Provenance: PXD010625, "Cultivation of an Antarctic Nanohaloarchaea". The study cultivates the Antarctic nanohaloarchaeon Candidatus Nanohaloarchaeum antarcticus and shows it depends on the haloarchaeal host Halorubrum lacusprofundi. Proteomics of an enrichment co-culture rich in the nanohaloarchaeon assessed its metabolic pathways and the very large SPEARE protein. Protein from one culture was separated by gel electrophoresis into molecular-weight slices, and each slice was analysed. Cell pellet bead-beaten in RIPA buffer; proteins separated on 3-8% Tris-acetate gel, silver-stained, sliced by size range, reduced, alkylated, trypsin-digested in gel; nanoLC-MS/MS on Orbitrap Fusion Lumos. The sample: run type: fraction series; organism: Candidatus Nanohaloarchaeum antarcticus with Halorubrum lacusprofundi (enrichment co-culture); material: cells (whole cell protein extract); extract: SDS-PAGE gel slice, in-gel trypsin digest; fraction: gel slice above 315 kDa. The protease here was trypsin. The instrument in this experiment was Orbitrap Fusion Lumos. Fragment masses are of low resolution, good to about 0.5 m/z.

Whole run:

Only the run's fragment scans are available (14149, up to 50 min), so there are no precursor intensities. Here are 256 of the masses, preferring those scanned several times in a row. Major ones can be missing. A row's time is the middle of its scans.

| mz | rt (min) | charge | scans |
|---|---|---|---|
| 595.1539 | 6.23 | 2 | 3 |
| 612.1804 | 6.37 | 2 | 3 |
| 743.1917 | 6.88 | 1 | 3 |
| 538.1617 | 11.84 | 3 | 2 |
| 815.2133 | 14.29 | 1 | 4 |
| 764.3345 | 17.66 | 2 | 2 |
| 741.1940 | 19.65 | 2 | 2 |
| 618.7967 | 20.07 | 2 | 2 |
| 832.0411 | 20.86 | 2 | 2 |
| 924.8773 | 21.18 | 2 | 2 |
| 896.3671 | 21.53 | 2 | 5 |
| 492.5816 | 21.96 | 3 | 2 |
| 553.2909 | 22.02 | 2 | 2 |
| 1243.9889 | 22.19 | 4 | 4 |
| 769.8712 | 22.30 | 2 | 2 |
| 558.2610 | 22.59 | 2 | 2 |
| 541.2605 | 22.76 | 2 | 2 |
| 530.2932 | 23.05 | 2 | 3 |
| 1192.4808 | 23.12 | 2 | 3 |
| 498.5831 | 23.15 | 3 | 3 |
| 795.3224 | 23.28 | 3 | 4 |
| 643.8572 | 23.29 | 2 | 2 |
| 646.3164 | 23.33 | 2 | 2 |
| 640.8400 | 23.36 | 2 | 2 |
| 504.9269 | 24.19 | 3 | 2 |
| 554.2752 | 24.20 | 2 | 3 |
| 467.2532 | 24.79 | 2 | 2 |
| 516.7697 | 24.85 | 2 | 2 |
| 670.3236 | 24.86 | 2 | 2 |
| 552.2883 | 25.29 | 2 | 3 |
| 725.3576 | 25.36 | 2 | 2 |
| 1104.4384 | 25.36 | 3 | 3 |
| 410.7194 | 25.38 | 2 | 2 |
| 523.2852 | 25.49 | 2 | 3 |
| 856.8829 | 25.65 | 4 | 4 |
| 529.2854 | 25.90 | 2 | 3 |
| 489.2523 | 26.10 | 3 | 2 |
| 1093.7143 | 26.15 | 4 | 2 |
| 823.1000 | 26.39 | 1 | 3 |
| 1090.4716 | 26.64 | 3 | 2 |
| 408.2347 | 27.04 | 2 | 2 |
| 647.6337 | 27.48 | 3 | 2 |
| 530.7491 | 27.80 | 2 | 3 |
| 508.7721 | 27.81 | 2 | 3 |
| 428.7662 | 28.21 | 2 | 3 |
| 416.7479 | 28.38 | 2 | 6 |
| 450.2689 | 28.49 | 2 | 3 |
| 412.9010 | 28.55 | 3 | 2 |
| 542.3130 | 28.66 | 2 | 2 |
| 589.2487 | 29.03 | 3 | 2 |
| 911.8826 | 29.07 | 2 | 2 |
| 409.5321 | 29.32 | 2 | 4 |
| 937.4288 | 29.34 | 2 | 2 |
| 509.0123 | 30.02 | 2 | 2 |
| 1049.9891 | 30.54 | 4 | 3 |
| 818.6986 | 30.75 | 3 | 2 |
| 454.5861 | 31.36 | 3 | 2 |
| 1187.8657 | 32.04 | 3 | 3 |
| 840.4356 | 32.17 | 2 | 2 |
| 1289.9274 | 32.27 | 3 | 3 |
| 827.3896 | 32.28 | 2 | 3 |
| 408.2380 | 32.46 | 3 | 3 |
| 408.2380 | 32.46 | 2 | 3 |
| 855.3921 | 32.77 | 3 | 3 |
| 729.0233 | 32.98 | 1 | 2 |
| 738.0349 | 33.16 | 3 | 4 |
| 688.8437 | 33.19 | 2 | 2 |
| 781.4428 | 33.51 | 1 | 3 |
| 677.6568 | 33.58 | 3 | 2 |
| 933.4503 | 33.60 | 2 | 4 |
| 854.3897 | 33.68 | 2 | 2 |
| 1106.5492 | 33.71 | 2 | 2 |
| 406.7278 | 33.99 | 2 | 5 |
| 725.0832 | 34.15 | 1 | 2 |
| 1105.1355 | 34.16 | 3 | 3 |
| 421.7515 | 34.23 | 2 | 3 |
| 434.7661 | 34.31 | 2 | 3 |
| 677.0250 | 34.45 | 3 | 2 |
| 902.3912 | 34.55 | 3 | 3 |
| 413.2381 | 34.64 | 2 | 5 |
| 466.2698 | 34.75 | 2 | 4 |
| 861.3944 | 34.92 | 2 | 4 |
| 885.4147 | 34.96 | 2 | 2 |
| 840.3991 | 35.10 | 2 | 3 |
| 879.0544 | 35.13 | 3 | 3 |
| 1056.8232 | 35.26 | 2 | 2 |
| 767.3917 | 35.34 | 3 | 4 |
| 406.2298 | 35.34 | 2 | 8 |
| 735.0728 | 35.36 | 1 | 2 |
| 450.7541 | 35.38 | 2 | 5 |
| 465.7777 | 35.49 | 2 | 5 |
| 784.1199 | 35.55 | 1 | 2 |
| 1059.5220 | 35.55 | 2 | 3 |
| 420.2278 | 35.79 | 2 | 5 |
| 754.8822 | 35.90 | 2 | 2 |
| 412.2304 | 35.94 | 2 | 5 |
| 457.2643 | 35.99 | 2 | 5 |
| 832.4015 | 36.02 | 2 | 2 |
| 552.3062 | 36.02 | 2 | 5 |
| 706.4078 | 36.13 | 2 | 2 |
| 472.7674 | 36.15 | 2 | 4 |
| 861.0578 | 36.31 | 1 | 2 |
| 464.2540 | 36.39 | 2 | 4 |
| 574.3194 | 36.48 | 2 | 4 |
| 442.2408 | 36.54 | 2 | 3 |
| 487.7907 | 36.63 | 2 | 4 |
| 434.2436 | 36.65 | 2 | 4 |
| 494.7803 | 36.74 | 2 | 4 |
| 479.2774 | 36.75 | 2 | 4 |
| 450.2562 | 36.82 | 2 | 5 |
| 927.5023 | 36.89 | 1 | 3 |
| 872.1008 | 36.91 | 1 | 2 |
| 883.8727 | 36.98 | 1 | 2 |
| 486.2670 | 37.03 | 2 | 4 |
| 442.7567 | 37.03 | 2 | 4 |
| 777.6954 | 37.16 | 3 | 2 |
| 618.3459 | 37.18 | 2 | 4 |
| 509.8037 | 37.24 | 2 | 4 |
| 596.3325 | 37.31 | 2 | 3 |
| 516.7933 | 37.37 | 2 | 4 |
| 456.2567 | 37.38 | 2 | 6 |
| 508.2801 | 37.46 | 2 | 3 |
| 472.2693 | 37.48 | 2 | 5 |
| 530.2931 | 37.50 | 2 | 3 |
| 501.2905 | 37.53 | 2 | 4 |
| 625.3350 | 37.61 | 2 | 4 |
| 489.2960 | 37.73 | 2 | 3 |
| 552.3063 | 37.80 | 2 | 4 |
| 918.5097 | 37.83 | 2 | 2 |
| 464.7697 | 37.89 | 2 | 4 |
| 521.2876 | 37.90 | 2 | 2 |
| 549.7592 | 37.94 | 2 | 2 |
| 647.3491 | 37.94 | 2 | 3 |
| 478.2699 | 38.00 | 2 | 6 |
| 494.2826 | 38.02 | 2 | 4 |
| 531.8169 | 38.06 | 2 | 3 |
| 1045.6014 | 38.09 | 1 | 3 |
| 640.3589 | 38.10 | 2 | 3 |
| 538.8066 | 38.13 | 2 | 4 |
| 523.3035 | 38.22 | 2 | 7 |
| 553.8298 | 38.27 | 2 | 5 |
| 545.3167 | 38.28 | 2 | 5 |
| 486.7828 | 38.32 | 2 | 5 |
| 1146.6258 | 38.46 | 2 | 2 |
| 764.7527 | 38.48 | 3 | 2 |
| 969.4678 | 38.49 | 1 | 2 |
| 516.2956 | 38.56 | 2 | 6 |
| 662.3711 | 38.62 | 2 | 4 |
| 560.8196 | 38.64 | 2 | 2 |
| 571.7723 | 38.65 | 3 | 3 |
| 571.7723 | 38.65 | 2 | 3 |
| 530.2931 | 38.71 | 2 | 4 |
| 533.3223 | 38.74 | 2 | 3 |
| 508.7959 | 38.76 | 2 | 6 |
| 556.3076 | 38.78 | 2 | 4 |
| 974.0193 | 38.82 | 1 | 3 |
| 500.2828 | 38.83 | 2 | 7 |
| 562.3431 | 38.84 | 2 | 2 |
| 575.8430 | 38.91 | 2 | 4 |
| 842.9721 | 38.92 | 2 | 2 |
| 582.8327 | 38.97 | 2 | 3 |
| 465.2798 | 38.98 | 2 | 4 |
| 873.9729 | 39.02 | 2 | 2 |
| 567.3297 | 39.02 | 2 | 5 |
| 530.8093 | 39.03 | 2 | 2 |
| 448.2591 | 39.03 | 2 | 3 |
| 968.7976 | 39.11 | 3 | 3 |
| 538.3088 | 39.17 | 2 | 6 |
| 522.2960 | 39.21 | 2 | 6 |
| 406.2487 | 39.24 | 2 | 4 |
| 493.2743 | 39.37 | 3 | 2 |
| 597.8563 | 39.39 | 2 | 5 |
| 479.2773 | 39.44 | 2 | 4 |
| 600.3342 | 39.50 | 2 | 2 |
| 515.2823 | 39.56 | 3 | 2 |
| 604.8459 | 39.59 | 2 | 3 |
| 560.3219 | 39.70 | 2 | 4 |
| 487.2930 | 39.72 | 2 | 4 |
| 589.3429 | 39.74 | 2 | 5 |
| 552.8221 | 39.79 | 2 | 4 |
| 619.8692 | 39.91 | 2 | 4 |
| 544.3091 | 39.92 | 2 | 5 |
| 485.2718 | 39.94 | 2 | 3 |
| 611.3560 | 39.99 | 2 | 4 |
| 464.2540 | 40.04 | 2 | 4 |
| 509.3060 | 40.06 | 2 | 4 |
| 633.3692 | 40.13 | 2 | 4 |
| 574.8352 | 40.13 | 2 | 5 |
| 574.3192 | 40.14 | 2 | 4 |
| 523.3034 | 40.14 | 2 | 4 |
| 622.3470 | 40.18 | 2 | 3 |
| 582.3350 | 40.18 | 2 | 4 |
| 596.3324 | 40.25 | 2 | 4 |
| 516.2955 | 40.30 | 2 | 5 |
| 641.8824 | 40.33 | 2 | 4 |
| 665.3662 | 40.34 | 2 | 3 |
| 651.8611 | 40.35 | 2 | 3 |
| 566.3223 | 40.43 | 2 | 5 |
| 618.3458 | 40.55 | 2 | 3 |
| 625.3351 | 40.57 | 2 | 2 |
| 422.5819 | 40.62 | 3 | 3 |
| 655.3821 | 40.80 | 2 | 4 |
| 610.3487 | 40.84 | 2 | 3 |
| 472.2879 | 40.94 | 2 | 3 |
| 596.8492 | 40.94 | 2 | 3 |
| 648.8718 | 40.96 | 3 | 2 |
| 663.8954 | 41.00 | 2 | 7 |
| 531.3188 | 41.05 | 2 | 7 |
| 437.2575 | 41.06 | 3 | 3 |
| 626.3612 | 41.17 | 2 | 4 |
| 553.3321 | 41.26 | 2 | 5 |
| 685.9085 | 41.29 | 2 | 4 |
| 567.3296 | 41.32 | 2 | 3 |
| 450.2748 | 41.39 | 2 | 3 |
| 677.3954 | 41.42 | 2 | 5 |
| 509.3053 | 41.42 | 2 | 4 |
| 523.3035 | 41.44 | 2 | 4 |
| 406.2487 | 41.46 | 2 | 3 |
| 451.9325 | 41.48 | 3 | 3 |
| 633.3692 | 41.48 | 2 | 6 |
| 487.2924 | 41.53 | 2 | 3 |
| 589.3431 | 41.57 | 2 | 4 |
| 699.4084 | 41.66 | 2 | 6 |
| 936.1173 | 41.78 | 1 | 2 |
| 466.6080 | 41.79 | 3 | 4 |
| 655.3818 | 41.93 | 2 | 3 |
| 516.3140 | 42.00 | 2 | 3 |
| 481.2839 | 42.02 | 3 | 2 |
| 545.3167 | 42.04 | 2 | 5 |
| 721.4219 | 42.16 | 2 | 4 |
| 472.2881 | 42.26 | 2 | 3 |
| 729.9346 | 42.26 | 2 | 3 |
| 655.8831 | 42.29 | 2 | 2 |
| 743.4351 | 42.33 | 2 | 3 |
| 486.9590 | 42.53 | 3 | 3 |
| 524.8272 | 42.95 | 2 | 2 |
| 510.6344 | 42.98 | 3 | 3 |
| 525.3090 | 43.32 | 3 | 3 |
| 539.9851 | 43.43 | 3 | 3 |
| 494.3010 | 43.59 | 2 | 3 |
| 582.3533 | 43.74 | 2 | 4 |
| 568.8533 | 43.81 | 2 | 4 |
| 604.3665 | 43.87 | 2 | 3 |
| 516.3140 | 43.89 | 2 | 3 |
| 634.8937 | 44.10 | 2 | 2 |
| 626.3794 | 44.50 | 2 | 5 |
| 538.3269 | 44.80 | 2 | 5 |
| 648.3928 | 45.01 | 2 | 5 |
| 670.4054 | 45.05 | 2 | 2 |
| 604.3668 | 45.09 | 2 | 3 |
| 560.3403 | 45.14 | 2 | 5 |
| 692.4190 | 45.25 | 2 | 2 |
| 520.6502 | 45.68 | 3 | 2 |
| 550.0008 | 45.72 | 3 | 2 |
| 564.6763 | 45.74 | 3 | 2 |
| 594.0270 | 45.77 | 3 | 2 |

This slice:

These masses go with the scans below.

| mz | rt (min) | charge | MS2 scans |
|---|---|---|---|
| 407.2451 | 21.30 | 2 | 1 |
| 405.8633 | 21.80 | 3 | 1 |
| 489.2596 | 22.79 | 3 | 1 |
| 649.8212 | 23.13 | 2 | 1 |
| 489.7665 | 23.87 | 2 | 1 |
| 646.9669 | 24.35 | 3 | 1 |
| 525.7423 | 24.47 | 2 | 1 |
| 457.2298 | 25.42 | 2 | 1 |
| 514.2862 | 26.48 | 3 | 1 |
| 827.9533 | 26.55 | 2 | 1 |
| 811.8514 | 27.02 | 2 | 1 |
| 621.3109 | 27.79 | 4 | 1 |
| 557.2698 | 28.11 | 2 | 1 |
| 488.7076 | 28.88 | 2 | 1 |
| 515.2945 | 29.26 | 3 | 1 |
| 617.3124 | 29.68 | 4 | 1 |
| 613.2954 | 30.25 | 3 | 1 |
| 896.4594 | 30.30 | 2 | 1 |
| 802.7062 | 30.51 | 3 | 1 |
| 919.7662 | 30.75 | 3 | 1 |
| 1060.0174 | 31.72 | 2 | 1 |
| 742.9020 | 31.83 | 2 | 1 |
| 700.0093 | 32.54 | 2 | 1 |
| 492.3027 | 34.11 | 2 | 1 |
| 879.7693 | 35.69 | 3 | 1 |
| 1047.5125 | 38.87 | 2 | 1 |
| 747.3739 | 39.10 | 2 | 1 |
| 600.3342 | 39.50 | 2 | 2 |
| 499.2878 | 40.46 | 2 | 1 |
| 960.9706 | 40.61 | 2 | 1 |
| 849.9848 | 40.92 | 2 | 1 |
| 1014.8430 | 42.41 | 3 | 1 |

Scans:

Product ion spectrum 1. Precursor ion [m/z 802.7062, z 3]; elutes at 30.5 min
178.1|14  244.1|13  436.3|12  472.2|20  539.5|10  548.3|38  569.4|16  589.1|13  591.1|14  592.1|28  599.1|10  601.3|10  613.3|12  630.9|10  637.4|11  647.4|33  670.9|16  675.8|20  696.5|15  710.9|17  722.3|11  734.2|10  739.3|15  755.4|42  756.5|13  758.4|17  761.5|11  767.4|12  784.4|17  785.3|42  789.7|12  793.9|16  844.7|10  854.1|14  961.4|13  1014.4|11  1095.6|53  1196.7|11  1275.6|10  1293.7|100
Top candidate: ADGLETIEGQVPTPNEPADHC[+57.0215]R (confidence 90%)
Matched peaks: b3 = 244.1; y3 = 472.2; b11-H2O++ or y9++ = 548.3; b6-H2O or y4-H2O = 569.4; y10++ = 599.1; y11++ = 647.4; y6 = 755.4; y6 iso1 = 756.5; y14++ = 789.7; y15++ = 854.1; y17++ = 961.4; b10 = 1014.4; y9 = 1095.6; y10 = 1196.7; y11-H2O = 1275.6; y11 = 1293.7

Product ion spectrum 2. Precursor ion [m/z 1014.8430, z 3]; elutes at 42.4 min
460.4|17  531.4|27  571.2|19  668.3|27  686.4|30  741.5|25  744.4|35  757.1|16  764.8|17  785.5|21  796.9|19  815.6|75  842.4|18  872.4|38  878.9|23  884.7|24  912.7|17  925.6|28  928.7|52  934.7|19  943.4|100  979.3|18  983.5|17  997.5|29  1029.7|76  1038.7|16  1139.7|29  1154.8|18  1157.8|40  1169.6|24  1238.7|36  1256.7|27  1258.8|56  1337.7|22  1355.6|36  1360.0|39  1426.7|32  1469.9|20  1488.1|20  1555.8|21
Top candidate: TGVDPDTGEAPESVAEQTTQTLANVATVLK (confidence 99%)
Matched peaks: y4 = 460.4; y5 = 531.4; b7-H2O = 668.3; b7 = 686.4; y7 = 744.4; y8 = 815.6; b17++ = 842.4; b9 = 872.4; y9 = 928.7; b19-H2O++ = 934.7; b10 or b19++ = 943.4; y10 = 1029.7; y11-H2O = 1139.7; y11 = 1157.8; b12 = 1169.6; b13-H2O = 1238.7; b13 or b25++ = 1256.7; y12 = 1258.8; b14-H2O = 1337.7; b14 = 1355.6; y13 = 1360.0; b15 = 1426.7; y14-H2O = 1469.9; y14 = 1488.1; b16 = 1555.8

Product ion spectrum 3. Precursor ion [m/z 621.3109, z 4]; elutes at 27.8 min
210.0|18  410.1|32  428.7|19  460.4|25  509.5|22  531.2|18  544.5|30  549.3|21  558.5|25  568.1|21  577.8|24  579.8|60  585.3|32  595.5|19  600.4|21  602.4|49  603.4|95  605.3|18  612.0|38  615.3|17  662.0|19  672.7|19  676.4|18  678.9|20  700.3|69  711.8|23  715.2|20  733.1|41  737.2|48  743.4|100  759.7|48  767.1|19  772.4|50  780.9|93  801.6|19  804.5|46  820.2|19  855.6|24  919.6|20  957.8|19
Top candidate: AALEAIDHKGDDLDVM[+15.9949]AVSDRPK (confidence 99%)
Matched peaks: y8++ = 460.4; y16+++ = 600.4; y5 = 602.4; y18+++ = 676.4; y19+++ = 700.3; b14++ = 733.1; y20+++ = 743.4; y7 = 772.4; y21+++ = 780.9; y22+++ = 804.5; y8 = 919.6; y17++ = 957.8

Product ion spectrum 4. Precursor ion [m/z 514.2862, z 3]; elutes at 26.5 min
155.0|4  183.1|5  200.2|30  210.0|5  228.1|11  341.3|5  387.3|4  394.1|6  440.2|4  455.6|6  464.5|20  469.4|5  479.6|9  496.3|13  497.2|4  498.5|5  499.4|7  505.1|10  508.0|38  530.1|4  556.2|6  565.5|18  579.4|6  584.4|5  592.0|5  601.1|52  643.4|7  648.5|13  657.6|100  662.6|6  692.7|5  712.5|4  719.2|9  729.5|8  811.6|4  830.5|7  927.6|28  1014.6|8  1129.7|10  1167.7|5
Top candidate: RALSVEDVGAPSLAR (confidence 30%)
Matched peaks: a2 = 200.2; b2 = 228.1; b9-H2O++ = 455.6; b9++ = 464.5; y10++ = 508.0; y12++ = 601.1; b13++ or y13-H2O++ = 648.5; y13++ = 657.6; b9 = 927.6; y10 = 1014.6

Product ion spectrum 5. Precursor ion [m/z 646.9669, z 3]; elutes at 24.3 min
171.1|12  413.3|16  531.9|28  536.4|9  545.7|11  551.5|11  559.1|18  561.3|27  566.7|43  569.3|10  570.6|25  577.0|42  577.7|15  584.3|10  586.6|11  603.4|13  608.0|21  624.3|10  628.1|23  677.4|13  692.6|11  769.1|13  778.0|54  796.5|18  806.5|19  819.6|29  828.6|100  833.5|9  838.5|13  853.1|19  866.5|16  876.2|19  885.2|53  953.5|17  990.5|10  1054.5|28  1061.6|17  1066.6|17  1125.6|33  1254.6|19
Top candidate: AVITGNEEATM[+15.9949]ETYHTR (confidence 99%)
Matched peaks: b2 = 171.1; y3 = 413.3; y10++ = 628.1; y5 = 677.4; y11++ = 692.6; y13-H2O++ = 769.1; y13++ = 778.0; y6 = 806.5; y14-H2O++ = 819.6; y14++ = 828.6; y15++ = 885.2; y7 = 953.5; y8 = 1054.5; y9 = 1125.6; y10 = 1254.6

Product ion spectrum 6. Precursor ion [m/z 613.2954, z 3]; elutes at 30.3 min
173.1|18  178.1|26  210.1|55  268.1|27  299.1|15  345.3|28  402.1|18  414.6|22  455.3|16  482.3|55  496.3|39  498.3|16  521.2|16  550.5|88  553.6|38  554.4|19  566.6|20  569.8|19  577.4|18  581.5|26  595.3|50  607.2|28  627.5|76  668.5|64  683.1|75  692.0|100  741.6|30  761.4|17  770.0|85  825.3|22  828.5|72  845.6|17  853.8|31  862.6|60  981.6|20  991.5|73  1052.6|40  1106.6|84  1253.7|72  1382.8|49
Top candidate: IGQGVEFDYC[+57.0215]SVHAVR at M+1 (confidence 99%)
Matched peaks: y3++ = 173.1; b3 = 299.1; y3 = 345.3; b5 = 455.3; y4 = 482.3; y8++ = 496.3; y9++ = 553.6; y5 = 581.5; precursor-H2O+++ = 607.2; y10++ = 627.5; y6 = 668.5; y11++ = 692.0; y12++ = 741.6; y13++ = 770.0; y7 = 828.5; y15++ = 862.6; a9 = 981.6; y8 = 991.5; y9 = 1106.6; y10 = 1253.7; y11 = 1382.8

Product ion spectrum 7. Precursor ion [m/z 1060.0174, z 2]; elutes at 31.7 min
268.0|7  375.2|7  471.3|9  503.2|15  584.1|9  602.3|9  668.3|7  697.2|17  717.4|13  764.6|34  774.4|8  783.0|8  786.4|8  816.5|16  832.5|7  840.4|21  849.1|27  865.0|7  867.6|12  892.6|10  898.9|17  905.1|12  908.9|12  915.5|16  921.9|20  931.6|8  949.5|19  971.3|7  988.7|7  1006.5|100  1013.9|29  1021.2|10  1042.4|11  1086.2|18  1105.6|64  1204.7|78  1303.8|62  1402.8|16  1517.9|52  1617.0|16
Top candidate: MDQQVDVVVVGGGSTGC[+57.0215]GVVR (confidence 99%)
Matched peaks: b3 = 375.2; b4 = 503.2; b5 = 602.3; b6 = 717.4; b7 = 816.5; y9 = 892.6; b8 = 915.5; y10-H2O = 931.6; y10 = 949.5; y11-H2O = 988.7; y11 = 1006.5; y12 = 1105.6; y13 = 1204.7; y14 = 1303.8; y15 = 1402.8; y16 = 1517.9; y17 = 1617.0

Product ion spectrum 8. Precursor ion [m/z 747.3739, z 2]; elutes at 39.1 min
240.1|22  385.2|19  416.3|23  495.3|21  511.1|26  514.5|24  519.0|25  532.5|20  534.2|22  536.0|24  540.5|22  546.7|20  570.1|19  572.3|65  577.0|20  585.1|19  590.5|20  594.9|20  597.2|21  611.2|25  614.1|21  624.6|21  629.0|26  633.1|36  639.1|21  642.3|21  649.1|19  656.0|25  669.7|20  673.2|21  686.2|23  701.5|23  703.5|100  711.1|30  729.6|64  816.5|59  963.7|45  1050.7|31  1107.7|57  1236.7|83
Top candidate: EQEGSFLMGVLAGR (confidence 99%)
Matched peaks: y4 = 416.3; y6 = 572.3; y7 = 703.5; y8 = 816.5; y9 = 963.7; y10 = 1050.7; y11 = 1107.7; y12 = 1236.7

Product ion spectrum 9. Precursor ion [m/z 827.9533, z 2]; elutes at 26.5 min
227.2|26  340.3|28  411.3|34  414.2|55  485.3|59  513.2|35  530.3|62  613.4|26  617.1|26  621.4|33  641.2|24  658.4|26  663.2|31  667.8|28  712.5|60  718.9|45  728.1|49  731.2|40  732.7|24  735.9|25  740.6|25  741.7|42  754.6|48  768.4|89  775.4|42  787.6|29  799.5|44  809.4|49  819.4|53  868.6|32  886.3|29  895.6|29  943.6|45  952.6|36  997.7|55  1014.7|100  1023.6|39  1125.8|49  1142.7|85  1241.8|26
Top candidate: LANDVKAGVEKPELAT (confidence 99%)
Matched peaks: b4 = 414.2; a5 = 485.3; b5 = 513.2; y5 = 530.3; a6 = 613.4; y12++ = 621.4; y6 = 658.4; b7 = 712.5; y14++ = 735.9; y7 = 787.6; precursor-H2O++ = 819.4; b9 = 868.6; y9 = 943.6; b10 = 997.7; y10 = 1014.7; b11 = 1125.8; y11 = 1142.7; y12 = 1241.8

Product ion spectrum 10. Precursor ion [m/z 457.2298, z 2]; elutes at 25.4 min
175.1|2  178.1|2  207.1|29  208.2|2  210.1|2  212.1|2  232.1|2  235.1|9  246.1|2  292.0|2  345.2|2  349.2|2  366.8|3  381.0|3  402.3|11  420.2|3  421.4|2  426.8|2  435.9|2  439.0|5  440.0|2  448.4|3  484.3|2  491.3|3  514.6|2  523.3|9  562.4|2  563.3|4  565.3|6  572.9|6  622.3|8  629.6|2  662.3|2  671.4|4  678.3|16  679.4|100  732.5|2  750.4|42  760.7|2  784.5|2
Top candidate: YAGGYGIGR (confidence 99%)
Matched peaks: y1 = 175.1; a2 = 207.1; y2 = 232.1; b2 = 235.1; y3 = 345.2; b4 = 349.2; y4 = 402.3; precursor-H2O++ = 448.4; a5 = 484.3; y5 = 565.3; y6 = 622.3; y7-NH3 = 662.3; y7 = 679.4; y8 = 750.4

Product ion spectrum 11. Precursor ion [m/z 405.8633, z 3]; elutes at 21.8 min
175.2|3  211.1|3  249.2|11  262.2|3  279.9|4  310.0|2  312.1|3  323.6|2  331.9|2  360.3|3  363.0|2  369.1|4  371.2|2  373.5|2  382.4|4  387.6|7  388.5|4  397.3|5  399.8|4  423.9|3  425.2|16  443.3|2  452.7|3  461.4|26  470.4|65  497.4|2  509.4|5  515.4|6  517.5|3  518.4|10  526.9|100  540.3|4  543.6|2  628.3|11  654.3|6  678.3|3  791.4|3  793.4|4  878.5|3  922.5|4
Top candidate: YLERNDYSR (confidence 98%)
Matched peaks: y1 = 175.2; a2 = 249.2; y2 = 262.2; y3 = 425.2; y7-H2O++ = 461.4; y7++ = 470.4; y8++ = 526.9; y4 = 540.3; y5 = 654.3; b6 = 791.4; y6-NH3 = 793.4; y7-NH3 = 922.5

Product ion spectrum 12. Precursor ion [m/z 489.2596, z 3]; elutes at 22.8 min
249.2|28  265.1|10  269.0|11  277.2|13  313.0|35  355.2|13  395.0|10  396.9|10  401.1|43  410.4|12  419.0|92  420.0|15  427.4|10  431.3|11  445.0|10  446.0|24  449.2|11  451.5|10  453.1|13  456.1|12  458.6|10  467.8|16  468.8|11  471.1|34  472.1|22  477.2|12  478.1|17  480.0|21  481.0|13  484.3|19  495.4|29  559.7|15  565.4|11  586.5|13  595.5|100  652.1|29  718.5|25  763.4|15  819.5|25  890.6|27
Top candidate: YLAEVATGDDKKR (confidence 98%)
Matched peaks: a2 = 249.2; b2 = 277.2; y7++ = 410.4; y3 = 431.3; y8++ = 446.0; b4 = 477.2; y9++ = 495.4; y11++ = 595.5; y12++ = 652.1; y6 = 718.5; y7 = 819.5; y8 = 890.6

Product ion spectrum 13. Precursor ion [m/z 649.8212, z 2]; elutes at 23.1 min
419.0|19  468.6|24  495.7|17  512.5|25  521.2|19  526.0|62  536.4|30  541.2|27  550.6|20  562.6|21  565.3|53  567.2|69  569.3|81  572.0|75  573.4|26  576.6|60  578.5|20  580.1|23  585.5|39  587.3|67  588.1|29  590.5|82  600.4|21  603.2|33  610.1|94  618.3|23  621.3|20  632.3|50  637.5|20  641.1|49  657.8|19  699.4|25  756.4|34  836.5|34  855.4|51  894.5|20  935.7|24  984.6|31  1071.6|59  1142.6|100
Top candidate: GVASEVRHVDET (confidence 99%)
Matched peaks: b10++ = 526.0; y9++ = 536.4; y10++ = 572.0; b11++ = 590.5; y5 = 600.4; y11++ = 621.3; precursor-H2O++ = 641.1; b7 = 699.4; y6 = 756.4; b8 = 836.5; y7 = 855.4; b9 = 935.7; y8 = 984.6; y9 = 1071.6; y10 = 1142.6

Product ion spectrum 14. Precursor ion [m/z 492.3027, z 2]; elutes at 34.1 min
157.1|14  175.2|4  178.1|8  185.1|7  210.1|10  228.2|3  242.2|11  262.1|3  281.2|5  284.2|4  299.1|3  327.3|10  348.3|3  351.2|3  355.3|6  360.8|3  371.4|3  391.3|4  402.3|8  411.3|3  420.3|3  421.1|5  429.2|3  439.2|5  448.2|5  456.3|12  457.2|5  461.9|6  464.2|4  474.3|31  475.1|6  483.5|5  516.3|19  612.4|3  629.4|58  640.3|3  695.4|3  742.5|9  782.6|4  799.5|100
Top candidate: no reliable match

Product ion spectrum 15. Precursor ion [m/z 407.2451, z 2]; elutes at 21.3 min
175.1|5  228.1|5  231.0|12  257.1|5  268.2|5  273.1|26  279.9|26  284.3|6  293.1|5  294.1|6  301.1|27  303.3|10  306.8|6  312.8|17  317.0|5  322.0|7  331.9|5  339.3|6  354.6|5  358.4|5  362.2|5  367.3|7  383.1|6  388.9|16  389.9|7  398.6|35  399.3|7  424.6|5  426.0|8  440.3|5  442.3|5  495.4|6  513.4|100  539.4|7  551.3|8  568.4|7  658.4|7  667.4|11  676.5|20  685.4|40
Top candidate: KGDPIGVK (confidence 99%)
Matched peaks: a3 = 273.1; b3-NH3 = 284.3; b3 = 301.1; y3 = 303.3; precursor-H2O++ = 398.6; y4-NH3 = 399.3; y5 = 513.4; b6-NH3 = 551.3; b6 = 568.4; b7 = 667.4; y7 = 685.4

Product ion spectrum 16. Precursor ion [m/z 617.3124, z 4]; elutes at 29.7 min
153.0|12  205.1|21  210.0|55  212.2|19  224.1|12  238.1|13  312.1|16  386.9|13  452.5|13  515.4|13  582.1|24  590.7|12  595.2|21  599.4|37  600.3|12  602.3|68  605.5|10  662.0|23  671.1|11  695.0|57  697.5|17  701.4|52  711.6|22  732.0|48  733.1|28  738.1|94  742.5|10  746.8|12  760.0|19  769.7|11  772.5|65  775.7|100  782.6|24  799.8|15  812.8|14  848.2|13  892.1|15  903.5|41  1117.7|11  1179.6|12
Against scan 3, the neutral mass is about 15.99 Da lighter. Recurring here: that scan's y5 and y7. Moved by the same mass, divided by the ion's charge: that scan's y8 to 903.5, y8++ to 452.5, y16+++ to 595.2, y18+++ to 671.1, y19+++ to 695.0.
Top candidate: AALEAIDHKGDDLDVMAVSDRPK (confidence 99%)
Matched peaks: b3-H2O = 238.1; y7++ = 386.9; y8++ = 452.5; y4 = 515.4; y16+++ = 595.2; y5 = 602.3; y18+++ = 671.1; y19+++ = 695.0; y6 = 701.4; y20+++ = 738.1; y7 = 772.5; y21+++ = 775.7; b15++ = 782.6; b16++ = 848.2; y16++ = 892.1; y8 = 903.5; y10 = 1117.7

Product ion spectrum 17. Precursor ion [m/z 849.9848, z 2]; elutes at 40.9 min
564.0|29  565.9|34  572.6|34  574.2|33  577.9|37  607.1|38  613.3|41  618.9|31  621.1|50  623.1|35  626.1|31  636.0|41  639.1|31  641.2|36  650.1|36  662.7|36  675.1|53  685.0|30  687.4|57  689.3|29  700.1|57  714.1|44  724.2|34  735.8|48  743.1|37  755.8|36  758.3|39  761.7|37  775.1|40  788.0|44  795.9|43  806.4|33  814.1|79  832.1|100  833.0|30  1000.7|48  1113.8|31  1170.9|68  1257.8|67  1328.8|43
Top candidate: VVTAASGIEIALLDAAGK (confidence 99%)
Matched peaks: y6 = 574.2; y7 = 687.4; y8 = 758.3; y10 = 1000.7; y11 = 1113.8; y12 = 1170.9; y13 = 1257.8; y14 = 1328.8

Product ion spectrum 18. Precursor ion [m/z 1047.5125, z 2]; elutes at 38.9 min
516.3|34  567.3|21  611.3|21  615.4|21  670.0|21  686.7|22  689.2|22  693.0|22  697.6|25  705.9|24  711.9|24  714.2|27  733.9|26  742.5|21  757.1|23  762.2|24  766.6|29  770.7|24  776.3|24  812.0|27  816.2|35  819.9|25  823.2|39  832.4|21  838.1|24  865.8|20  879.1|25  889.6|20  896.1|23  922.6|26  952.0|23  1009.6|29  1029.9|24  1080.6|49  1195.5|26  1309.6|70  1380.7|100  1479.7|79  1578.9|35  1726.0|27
Top candidate: VGLVFVVANDASVMGDDETR (confidence 99%)
Matched peaks: b5 = 516.3; b6 = 615.4; a7 = 686.7; y7 = 823.2; y8 = 922.6; y9 = 1009.6; y10 = 1080.6; y11 = 1195.5; y12 = 1309.6; y13 = 1380.7; y14 = 1479.7; y15 = 1578.9; y16 = 1726.0

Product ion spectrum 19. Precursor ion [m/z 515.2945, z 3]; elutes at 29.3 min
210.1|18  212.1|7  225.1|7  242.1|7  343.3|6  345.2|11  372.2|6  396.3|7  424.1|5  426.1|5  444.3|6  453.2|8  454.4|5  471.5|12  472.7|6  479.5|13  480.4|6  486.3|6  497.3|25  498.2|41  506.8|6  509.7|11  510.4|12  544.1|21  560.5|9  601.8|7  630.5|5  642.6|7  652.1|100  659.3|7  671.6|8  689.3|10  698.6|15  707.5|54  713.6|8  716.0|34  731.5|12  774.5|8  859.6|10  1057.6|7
Top candidate: LQTDGGLKTGLDVVK (confidence 99%)
Matched peaks: b2-NH3 = 225.1; b2 = 242.1; y3 = 345.2; b10++ = 486.3; b5-H2O = 497.3; b5-NH3 = 498.2; precursor-H2O+++ = 509.7; y11++ = 544.1; y6 = 630.5; y13++ = 652.1; y14++ = 716.0; y7 = 731.5; y8 = 859.6

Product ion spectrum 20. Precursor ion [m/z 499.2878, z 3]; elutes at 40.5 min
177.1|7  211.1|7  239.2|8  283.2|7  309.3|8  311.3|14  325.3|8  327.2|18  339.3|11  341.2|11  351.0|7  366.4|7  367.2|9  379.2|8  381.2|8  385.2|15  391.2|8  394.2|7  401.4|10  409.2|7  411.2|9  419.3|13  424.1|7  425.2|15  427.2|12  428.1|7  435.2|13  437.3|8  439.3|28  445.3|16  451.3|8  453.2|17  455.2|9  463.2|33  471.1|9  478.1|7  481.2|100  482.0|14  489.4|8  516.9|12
Top candidate: no confident match

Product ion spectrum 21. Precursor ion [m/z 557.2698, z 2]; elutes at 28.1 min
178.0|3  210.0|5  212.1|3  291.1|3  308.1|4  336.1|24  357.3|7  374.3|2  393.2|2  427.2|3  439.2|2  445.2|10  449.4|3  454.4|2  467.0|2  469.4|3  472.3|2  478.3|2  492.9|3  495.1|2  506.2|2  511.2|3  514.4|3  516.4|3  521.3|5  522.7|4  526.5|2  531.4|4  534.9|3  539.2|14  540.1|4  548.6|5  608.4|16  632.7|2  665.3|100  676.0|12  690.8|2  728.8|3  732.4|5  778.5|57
Top candidate: DGYLGYAQAR (confidence 99%)
Matched peaks: a3 = 308.1; b3 = 336.1; y3-NH3 = 357.3; y3 = 374.3; y4 = 445.2; b4 = 449.4; a5 = 478.3; b5 = 506.2; y5 = 608.4; y6 = 665.3; y7 = 778.5

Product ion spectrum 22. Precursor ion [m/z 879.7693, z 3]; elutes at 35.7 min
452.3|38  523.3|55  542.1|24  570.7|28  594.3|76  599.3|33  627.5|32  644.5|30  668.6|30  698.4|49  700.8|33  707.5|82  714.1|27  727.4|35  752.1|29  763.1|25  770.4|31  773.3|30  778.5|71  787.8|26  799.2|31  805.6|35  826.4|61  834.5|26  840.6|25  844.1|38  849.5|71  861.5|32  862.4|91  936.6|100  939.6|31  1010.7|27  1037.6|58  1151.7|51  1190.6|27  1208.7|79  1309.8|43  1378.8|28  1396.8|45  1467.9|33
Top candidate: VAEELGVGALAC[+57.0215]ASTGNTSAALAAYGGR (confidence 99%)
Matched peaks: y4 = 452.3; y5 = 523.3; y6 = 594.3; b6 = 599.3; b7 = 698.4; y7 = 707.5; y8 = 778.5; b9 = 826.4; y9 = 849.5; y10 = 936.6; b10 = 939.6; b11 = 1010.7; y11 = 1037.6; y12 = 1151.7; y13-H2O = 1190.6; y13 = 1208.7; y14 = 1309.8; y15-H2O = 1378.8; y15 = 1396.8; y16 = 1467.9

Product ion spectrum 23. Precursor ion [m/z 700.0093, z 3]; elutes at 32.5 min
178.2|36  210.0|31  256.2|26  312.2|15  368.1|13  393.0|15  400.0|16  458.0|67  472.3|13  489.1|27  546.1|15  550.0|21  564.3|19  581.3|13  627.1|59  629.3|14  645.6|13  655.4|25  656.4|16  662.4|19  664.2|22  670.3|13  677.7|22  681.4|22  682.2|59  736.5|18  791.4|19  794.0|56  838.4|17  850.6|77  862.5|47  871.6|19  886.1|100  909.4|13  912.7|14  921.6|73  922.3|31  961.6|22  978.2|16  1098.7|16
Top candidate: AALAALDDEEHVAESVETAR at M+1 (confidence 99%)
Matched peaks: b3 = 256.2; y10++ = 550.0; y6 = 662.4; y13++ = 736.5; y7 = 791.4; y14++ = 794.0; y15++ = 850.6; y8 = 862.5; y16++ = 886.1; y17-H2O++ = 912.7; y17++ = 921.6; y9 = 961.6; y18++ = 978.2; y10 = 1098.7

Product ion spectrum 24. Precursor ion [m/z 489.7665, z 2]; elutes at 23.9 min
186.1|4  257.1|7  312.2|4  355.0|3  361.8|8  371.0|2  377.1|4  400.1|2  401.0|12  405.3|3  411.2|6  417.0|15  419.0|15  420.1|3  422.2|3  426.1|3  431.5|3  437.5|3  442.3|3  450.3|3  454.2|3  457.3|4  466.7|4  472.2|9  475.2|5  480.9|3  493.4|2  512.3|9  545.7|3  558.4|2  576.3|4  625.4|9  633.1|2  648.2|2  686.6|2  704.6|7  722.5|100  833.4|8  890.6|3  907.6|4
Top candidate: AGQPLTYTK (confidence 99%)
Matched peaks: b3 = 257.1; y6++ = 361.8; y3 = 411.2; y7-H2O++ = 417.0; b5-NH3 = 450.3; precursor-H2O++ = 480.9; y4 = 512.3; y5 = 625.4; y6 = 722.5; y7-NH3 = 833.4; y8-NH3 = 890.6; y8 = 907.6

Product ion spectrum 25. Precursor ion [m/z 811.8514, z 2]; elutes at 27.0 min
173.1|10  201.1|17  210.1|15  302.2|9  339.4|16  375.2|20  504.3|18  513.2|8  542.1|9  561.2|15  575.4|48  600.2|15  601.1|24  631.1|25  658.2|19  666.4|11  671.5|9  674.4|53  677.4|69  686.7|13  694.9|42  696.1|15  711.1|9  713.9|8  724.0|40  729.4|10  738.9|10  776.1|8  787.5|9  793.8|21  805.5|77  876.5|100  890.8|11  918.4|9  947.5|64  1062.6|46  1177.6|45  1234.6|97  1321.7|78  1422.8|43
Top candidate: AETSGDDAAMVAEAER (confidence 99%)
Matched peaks: a2 = 173.1; b2 = 201.1; b3 = 302.2; y3 = 375.2; y4 = 504.3; b6 = 561.2; y5 = 575.4; b7-H2O = 658.2; y6 = 674.4; b8-H2O = 729.4; y7-H2O = 787.5; y7 = 805.5; y8 = 876.5; y9 = 947.5; y10 = 1062.6; y11 = 1177.6; y12 = 1234.6; y13 = 1321.7; y14 = 1422.8

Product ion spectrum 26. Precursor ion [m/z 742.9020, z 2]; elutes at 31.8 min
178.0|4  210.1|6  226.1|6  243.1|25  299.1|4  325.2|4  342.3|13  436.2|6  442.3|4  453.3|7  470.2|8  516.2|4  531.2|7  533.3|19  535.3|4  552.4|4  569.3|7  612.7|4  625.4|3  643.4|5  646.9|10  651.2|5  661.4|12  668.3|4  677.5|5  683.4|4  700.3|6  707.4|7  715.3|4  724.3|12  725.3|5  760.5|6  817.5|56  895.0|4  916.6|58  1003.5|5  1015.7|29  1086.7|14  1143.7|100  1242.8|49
Top candidate: NQVGAVVGVQPFGGR (confidence 99%)
Matched peaks: b2-NH3 = 226.1; b2 = 243.1; b3-NH3 = 325.2; b3 = 342.3; y4 = 436.2; a5 = 442.3; b5-NH3 = 453.3; b5 = 470.2; y5 = 533.3; b6-NH3 = 552.4; b6 = 569.3; y6-H2O = 643.4; y6 = 661.4; b8-H2O = 707.4; y7 = 760.5; y8 = 817.5; y9 = 916.6; y10 = 1015.7; y11 = 1086.7; y12 = 1143.7; y13 = 1242.8

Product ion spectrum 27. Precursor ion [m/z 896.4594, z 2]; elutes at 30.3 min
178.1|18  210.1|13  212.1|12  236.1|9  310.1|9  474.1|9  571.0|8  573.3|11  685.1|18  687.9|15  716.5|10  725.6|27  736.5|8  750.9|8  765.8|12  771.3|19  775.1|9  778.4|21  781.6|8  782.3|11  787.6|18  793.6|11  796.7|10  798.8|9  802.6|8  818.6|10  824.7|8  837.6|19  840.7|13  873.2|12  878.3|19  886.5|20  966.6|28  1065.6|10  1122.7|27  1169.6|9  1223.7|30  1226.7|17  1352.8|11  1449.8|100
Top candidate: AVATPETGVETYSPTLR (confidence 99%)
Matched peaks: y5 = 573.3; y13-H2O++ = 716.5; y13++ = 725.6; y6 = 736.5; y15-H2O++ = 802.6; y7 = 837.6; y8 = 966.6; y9 = 1065.6; y10 = 1122.7; y11 = 1223.7; y12 = 1352.8; y13 = 1449.8

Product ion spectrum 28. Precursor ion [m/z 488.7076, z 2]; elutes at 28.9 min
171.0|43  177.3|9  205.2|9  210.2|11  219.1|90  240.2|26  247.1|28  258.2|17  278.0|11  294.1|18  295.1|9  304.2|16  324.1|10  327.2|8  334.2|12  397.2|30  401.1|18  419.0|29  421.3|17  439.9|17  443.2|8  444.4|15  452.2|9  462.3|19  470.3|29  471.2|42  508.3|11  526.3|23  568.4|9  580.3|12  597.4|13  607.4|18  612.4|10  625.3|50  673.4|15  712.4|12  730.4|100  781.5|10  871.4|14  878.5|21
Top candidate: DMGFEKYS (confidence 85%)
Matched peaks: a2 = 219.1; b2 = 247.1; b3 = 304.2; y3 = 397.2; y4-H2O = 508.3; y4 = 526.3; b5 = 580.3; y5 = 673.4; y6-H2O = 712.4; y6 = 730.4; b7 = 871.4

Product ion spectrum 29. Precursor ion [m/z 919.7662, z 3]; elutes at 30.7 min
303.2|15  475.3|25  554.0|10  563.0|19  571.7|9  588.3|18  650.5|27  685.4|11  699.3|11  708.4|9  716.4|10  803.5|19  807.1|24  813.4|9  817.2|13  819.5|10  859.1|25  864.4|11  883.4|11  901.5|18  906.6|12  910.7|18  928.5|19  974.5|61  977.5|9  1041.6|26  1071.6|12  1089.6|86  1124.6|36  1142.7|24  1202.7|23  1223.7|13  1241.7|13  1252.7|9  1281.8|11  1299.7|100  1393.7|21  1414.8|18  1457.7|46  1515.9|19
Top candidate: AM[+15.9949]TEVHGADLTVTDPIDGNSQIGDAGR at M+1 (confidence 98%)
Matched peaks: y3 = 303.2; y5 = 475.3; y6 = 588.3; y13++ = 650.5; b6 = 685.4; y7 = 716.4; y8 = 803.5; b8 = 813.4; b9 = 928.5; y10 = 974.5; b19++ = 977.5; b10 = 1041.6; y11-H2O = 1071.6; y11 = 1089.6; b11-H2O = 1124.6; b11 = 1142.7; y12 = 1202.7; b12-H2O = 1223.7; b12 = 1241.7; y13 = 1299.7; y14 = 1414.8; b14 = 1457.7; y15 = 1515.9

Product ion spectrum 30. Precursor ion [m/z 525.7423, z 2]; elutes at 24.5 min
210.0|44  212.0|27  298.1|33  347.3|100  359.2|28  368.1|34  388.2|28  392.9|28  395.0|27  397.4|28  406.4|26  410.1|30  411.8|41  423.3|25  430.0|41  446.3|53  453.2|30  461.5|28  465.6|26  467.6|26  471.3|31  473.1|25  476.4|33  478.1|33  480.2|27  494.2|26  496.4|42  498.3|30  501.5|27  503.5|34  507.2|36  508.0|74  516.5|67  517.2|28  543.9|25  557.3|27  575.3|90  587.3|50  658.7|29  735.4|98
Top candidate: EGEC[+57.0215]EVSLK (confidence 99%)
Matched peaks: b3-H2O = 298.1; y3 = 347.3; y4 = 446.3; y8++ = 461.5; precursor-H2O++ = 516.5; y5 = 575.3; y6 = 735.4

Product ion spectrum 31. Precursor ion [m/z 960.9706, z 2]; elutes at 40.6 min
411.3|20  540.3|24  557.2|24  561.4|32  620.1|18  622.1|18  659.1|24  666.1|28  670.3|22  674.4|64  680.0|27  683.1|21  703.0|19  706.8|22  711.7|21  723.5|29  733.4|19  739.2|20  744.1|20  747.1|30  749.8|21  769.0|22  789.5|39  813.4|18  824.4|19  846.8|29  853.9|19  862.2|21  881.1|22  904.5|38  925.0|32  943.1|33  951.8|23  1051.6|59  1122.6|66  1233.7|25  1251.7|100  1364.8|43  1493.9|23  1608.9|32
Top candidate: QALDEIEAFDDLPFAAR (confidence 99%)
Matched peaks: b4-NH3 = 411.3; b5-NH3 = 540.3; b5 = 557.2; y5 = 561.4; b6 = 670.3; y6 = 674.4; y12++ = 683.1; y7 = 789.5; y8 = 904.5; y9 = 1051.6; y10 = 1122.6; y11-H2O = 1233.7; y11 = 1251.7; y12 = 1364.8; y13 = 1493.9; y14 = 1608.9

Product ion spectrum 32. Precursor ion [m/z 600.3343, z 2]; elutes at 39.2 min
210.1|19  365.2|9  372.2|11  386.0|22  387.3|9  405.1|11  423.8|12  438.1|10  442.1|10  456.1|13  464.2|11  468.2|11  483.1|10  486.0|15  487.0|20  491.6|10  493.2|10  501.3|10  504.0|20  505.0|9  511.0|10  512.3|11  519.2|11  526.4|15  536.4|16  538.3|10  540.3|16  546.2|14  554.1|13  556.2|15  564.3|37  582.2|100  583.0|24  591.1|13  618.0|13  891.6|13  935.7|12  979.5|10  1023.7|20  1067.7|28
Top candidate: no confident match

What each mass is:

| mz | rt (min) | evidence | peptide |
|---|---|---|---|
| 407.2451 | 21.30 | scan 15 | KGDPIGVK |
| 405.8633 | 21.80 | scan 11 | YLERNDYSR |
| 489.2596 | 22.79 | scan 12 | YLAEVATGDDKKR |
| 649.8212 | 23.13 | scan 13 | GVASEVRHVDET |
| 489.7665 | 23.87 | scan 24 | AGQPLTYTK |
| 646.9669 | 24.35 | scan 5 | AVITGNEEATM[+15.9949]ETYHTR |
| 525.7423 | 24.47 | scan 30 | EGEC[+57.0215]EVSLK |
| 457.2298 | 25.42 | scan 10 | YAGGYGIGR |
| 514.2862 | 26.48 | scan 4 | RALSVEDVGAPSLAR (only a guess) |
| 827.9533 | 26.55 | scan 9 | LANDVKAGVEKPELAT |
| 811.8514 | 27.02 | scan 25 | AETSGDDAAMVAEAER |
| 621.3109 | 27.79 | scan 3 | AALEAIDHKGDDLDVM[+15.9949]AVSDRPK |
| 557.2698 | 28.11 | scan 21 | DGYLGYAQAR |
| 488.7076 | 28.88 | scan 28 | DMGFEKYS |
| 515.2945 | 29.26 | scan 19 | LQTDGGLKTGLDVVK |
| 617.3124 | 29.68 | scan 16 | AALEAIDHKGDDLDVMAVSDRPK |
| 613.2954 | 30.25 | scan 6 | IGQGVEFDYC[+57.0215]SVHAVR at M+1 |
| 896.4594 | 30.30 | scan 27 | AVATPETGVETYSPTLR |
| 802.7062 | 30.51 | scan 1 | ADGLETIEGQVPTPNEPADHC[+57.0215]R |
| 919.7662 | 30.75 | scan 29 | AM[+15.9949]TEVHGADLTVTDPIDGNSQIGDAGR at M+1 |
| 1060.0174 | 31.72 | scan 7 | MDQQVDVVVVGGGSTGC[+57.0215]GVVR |
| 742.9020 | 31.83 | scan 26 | NQVGAVVGVQPFGGR |
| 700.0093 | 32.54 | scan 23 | AALAALDDEEHVAESVETAR at M+1 |
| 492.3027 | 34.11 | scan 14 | unlabelled |
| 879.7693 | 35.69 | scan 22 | VAEELGVGALAC[+57.0215]ASTGNTSAALAAYGGR |
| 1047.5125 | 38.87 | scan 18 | VGLVFVVANDASVMGDDETR |
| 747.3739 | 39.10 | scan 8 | EQEGSFLMGVLAGR |
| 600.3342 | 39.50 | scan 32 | probably an ethoxylated polymer, in a series with steps of C2H4O |
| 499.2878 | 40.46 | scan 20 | unlabelled |
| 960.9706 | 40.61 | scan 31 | QALDEIEAFDDLPFAAR |
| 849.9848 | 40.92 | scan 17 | VVTAASGIEIALLDAAGK |
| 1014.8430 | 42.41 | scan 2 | TGVDPDTGEAPESVAEQTTQTLANVATVLK |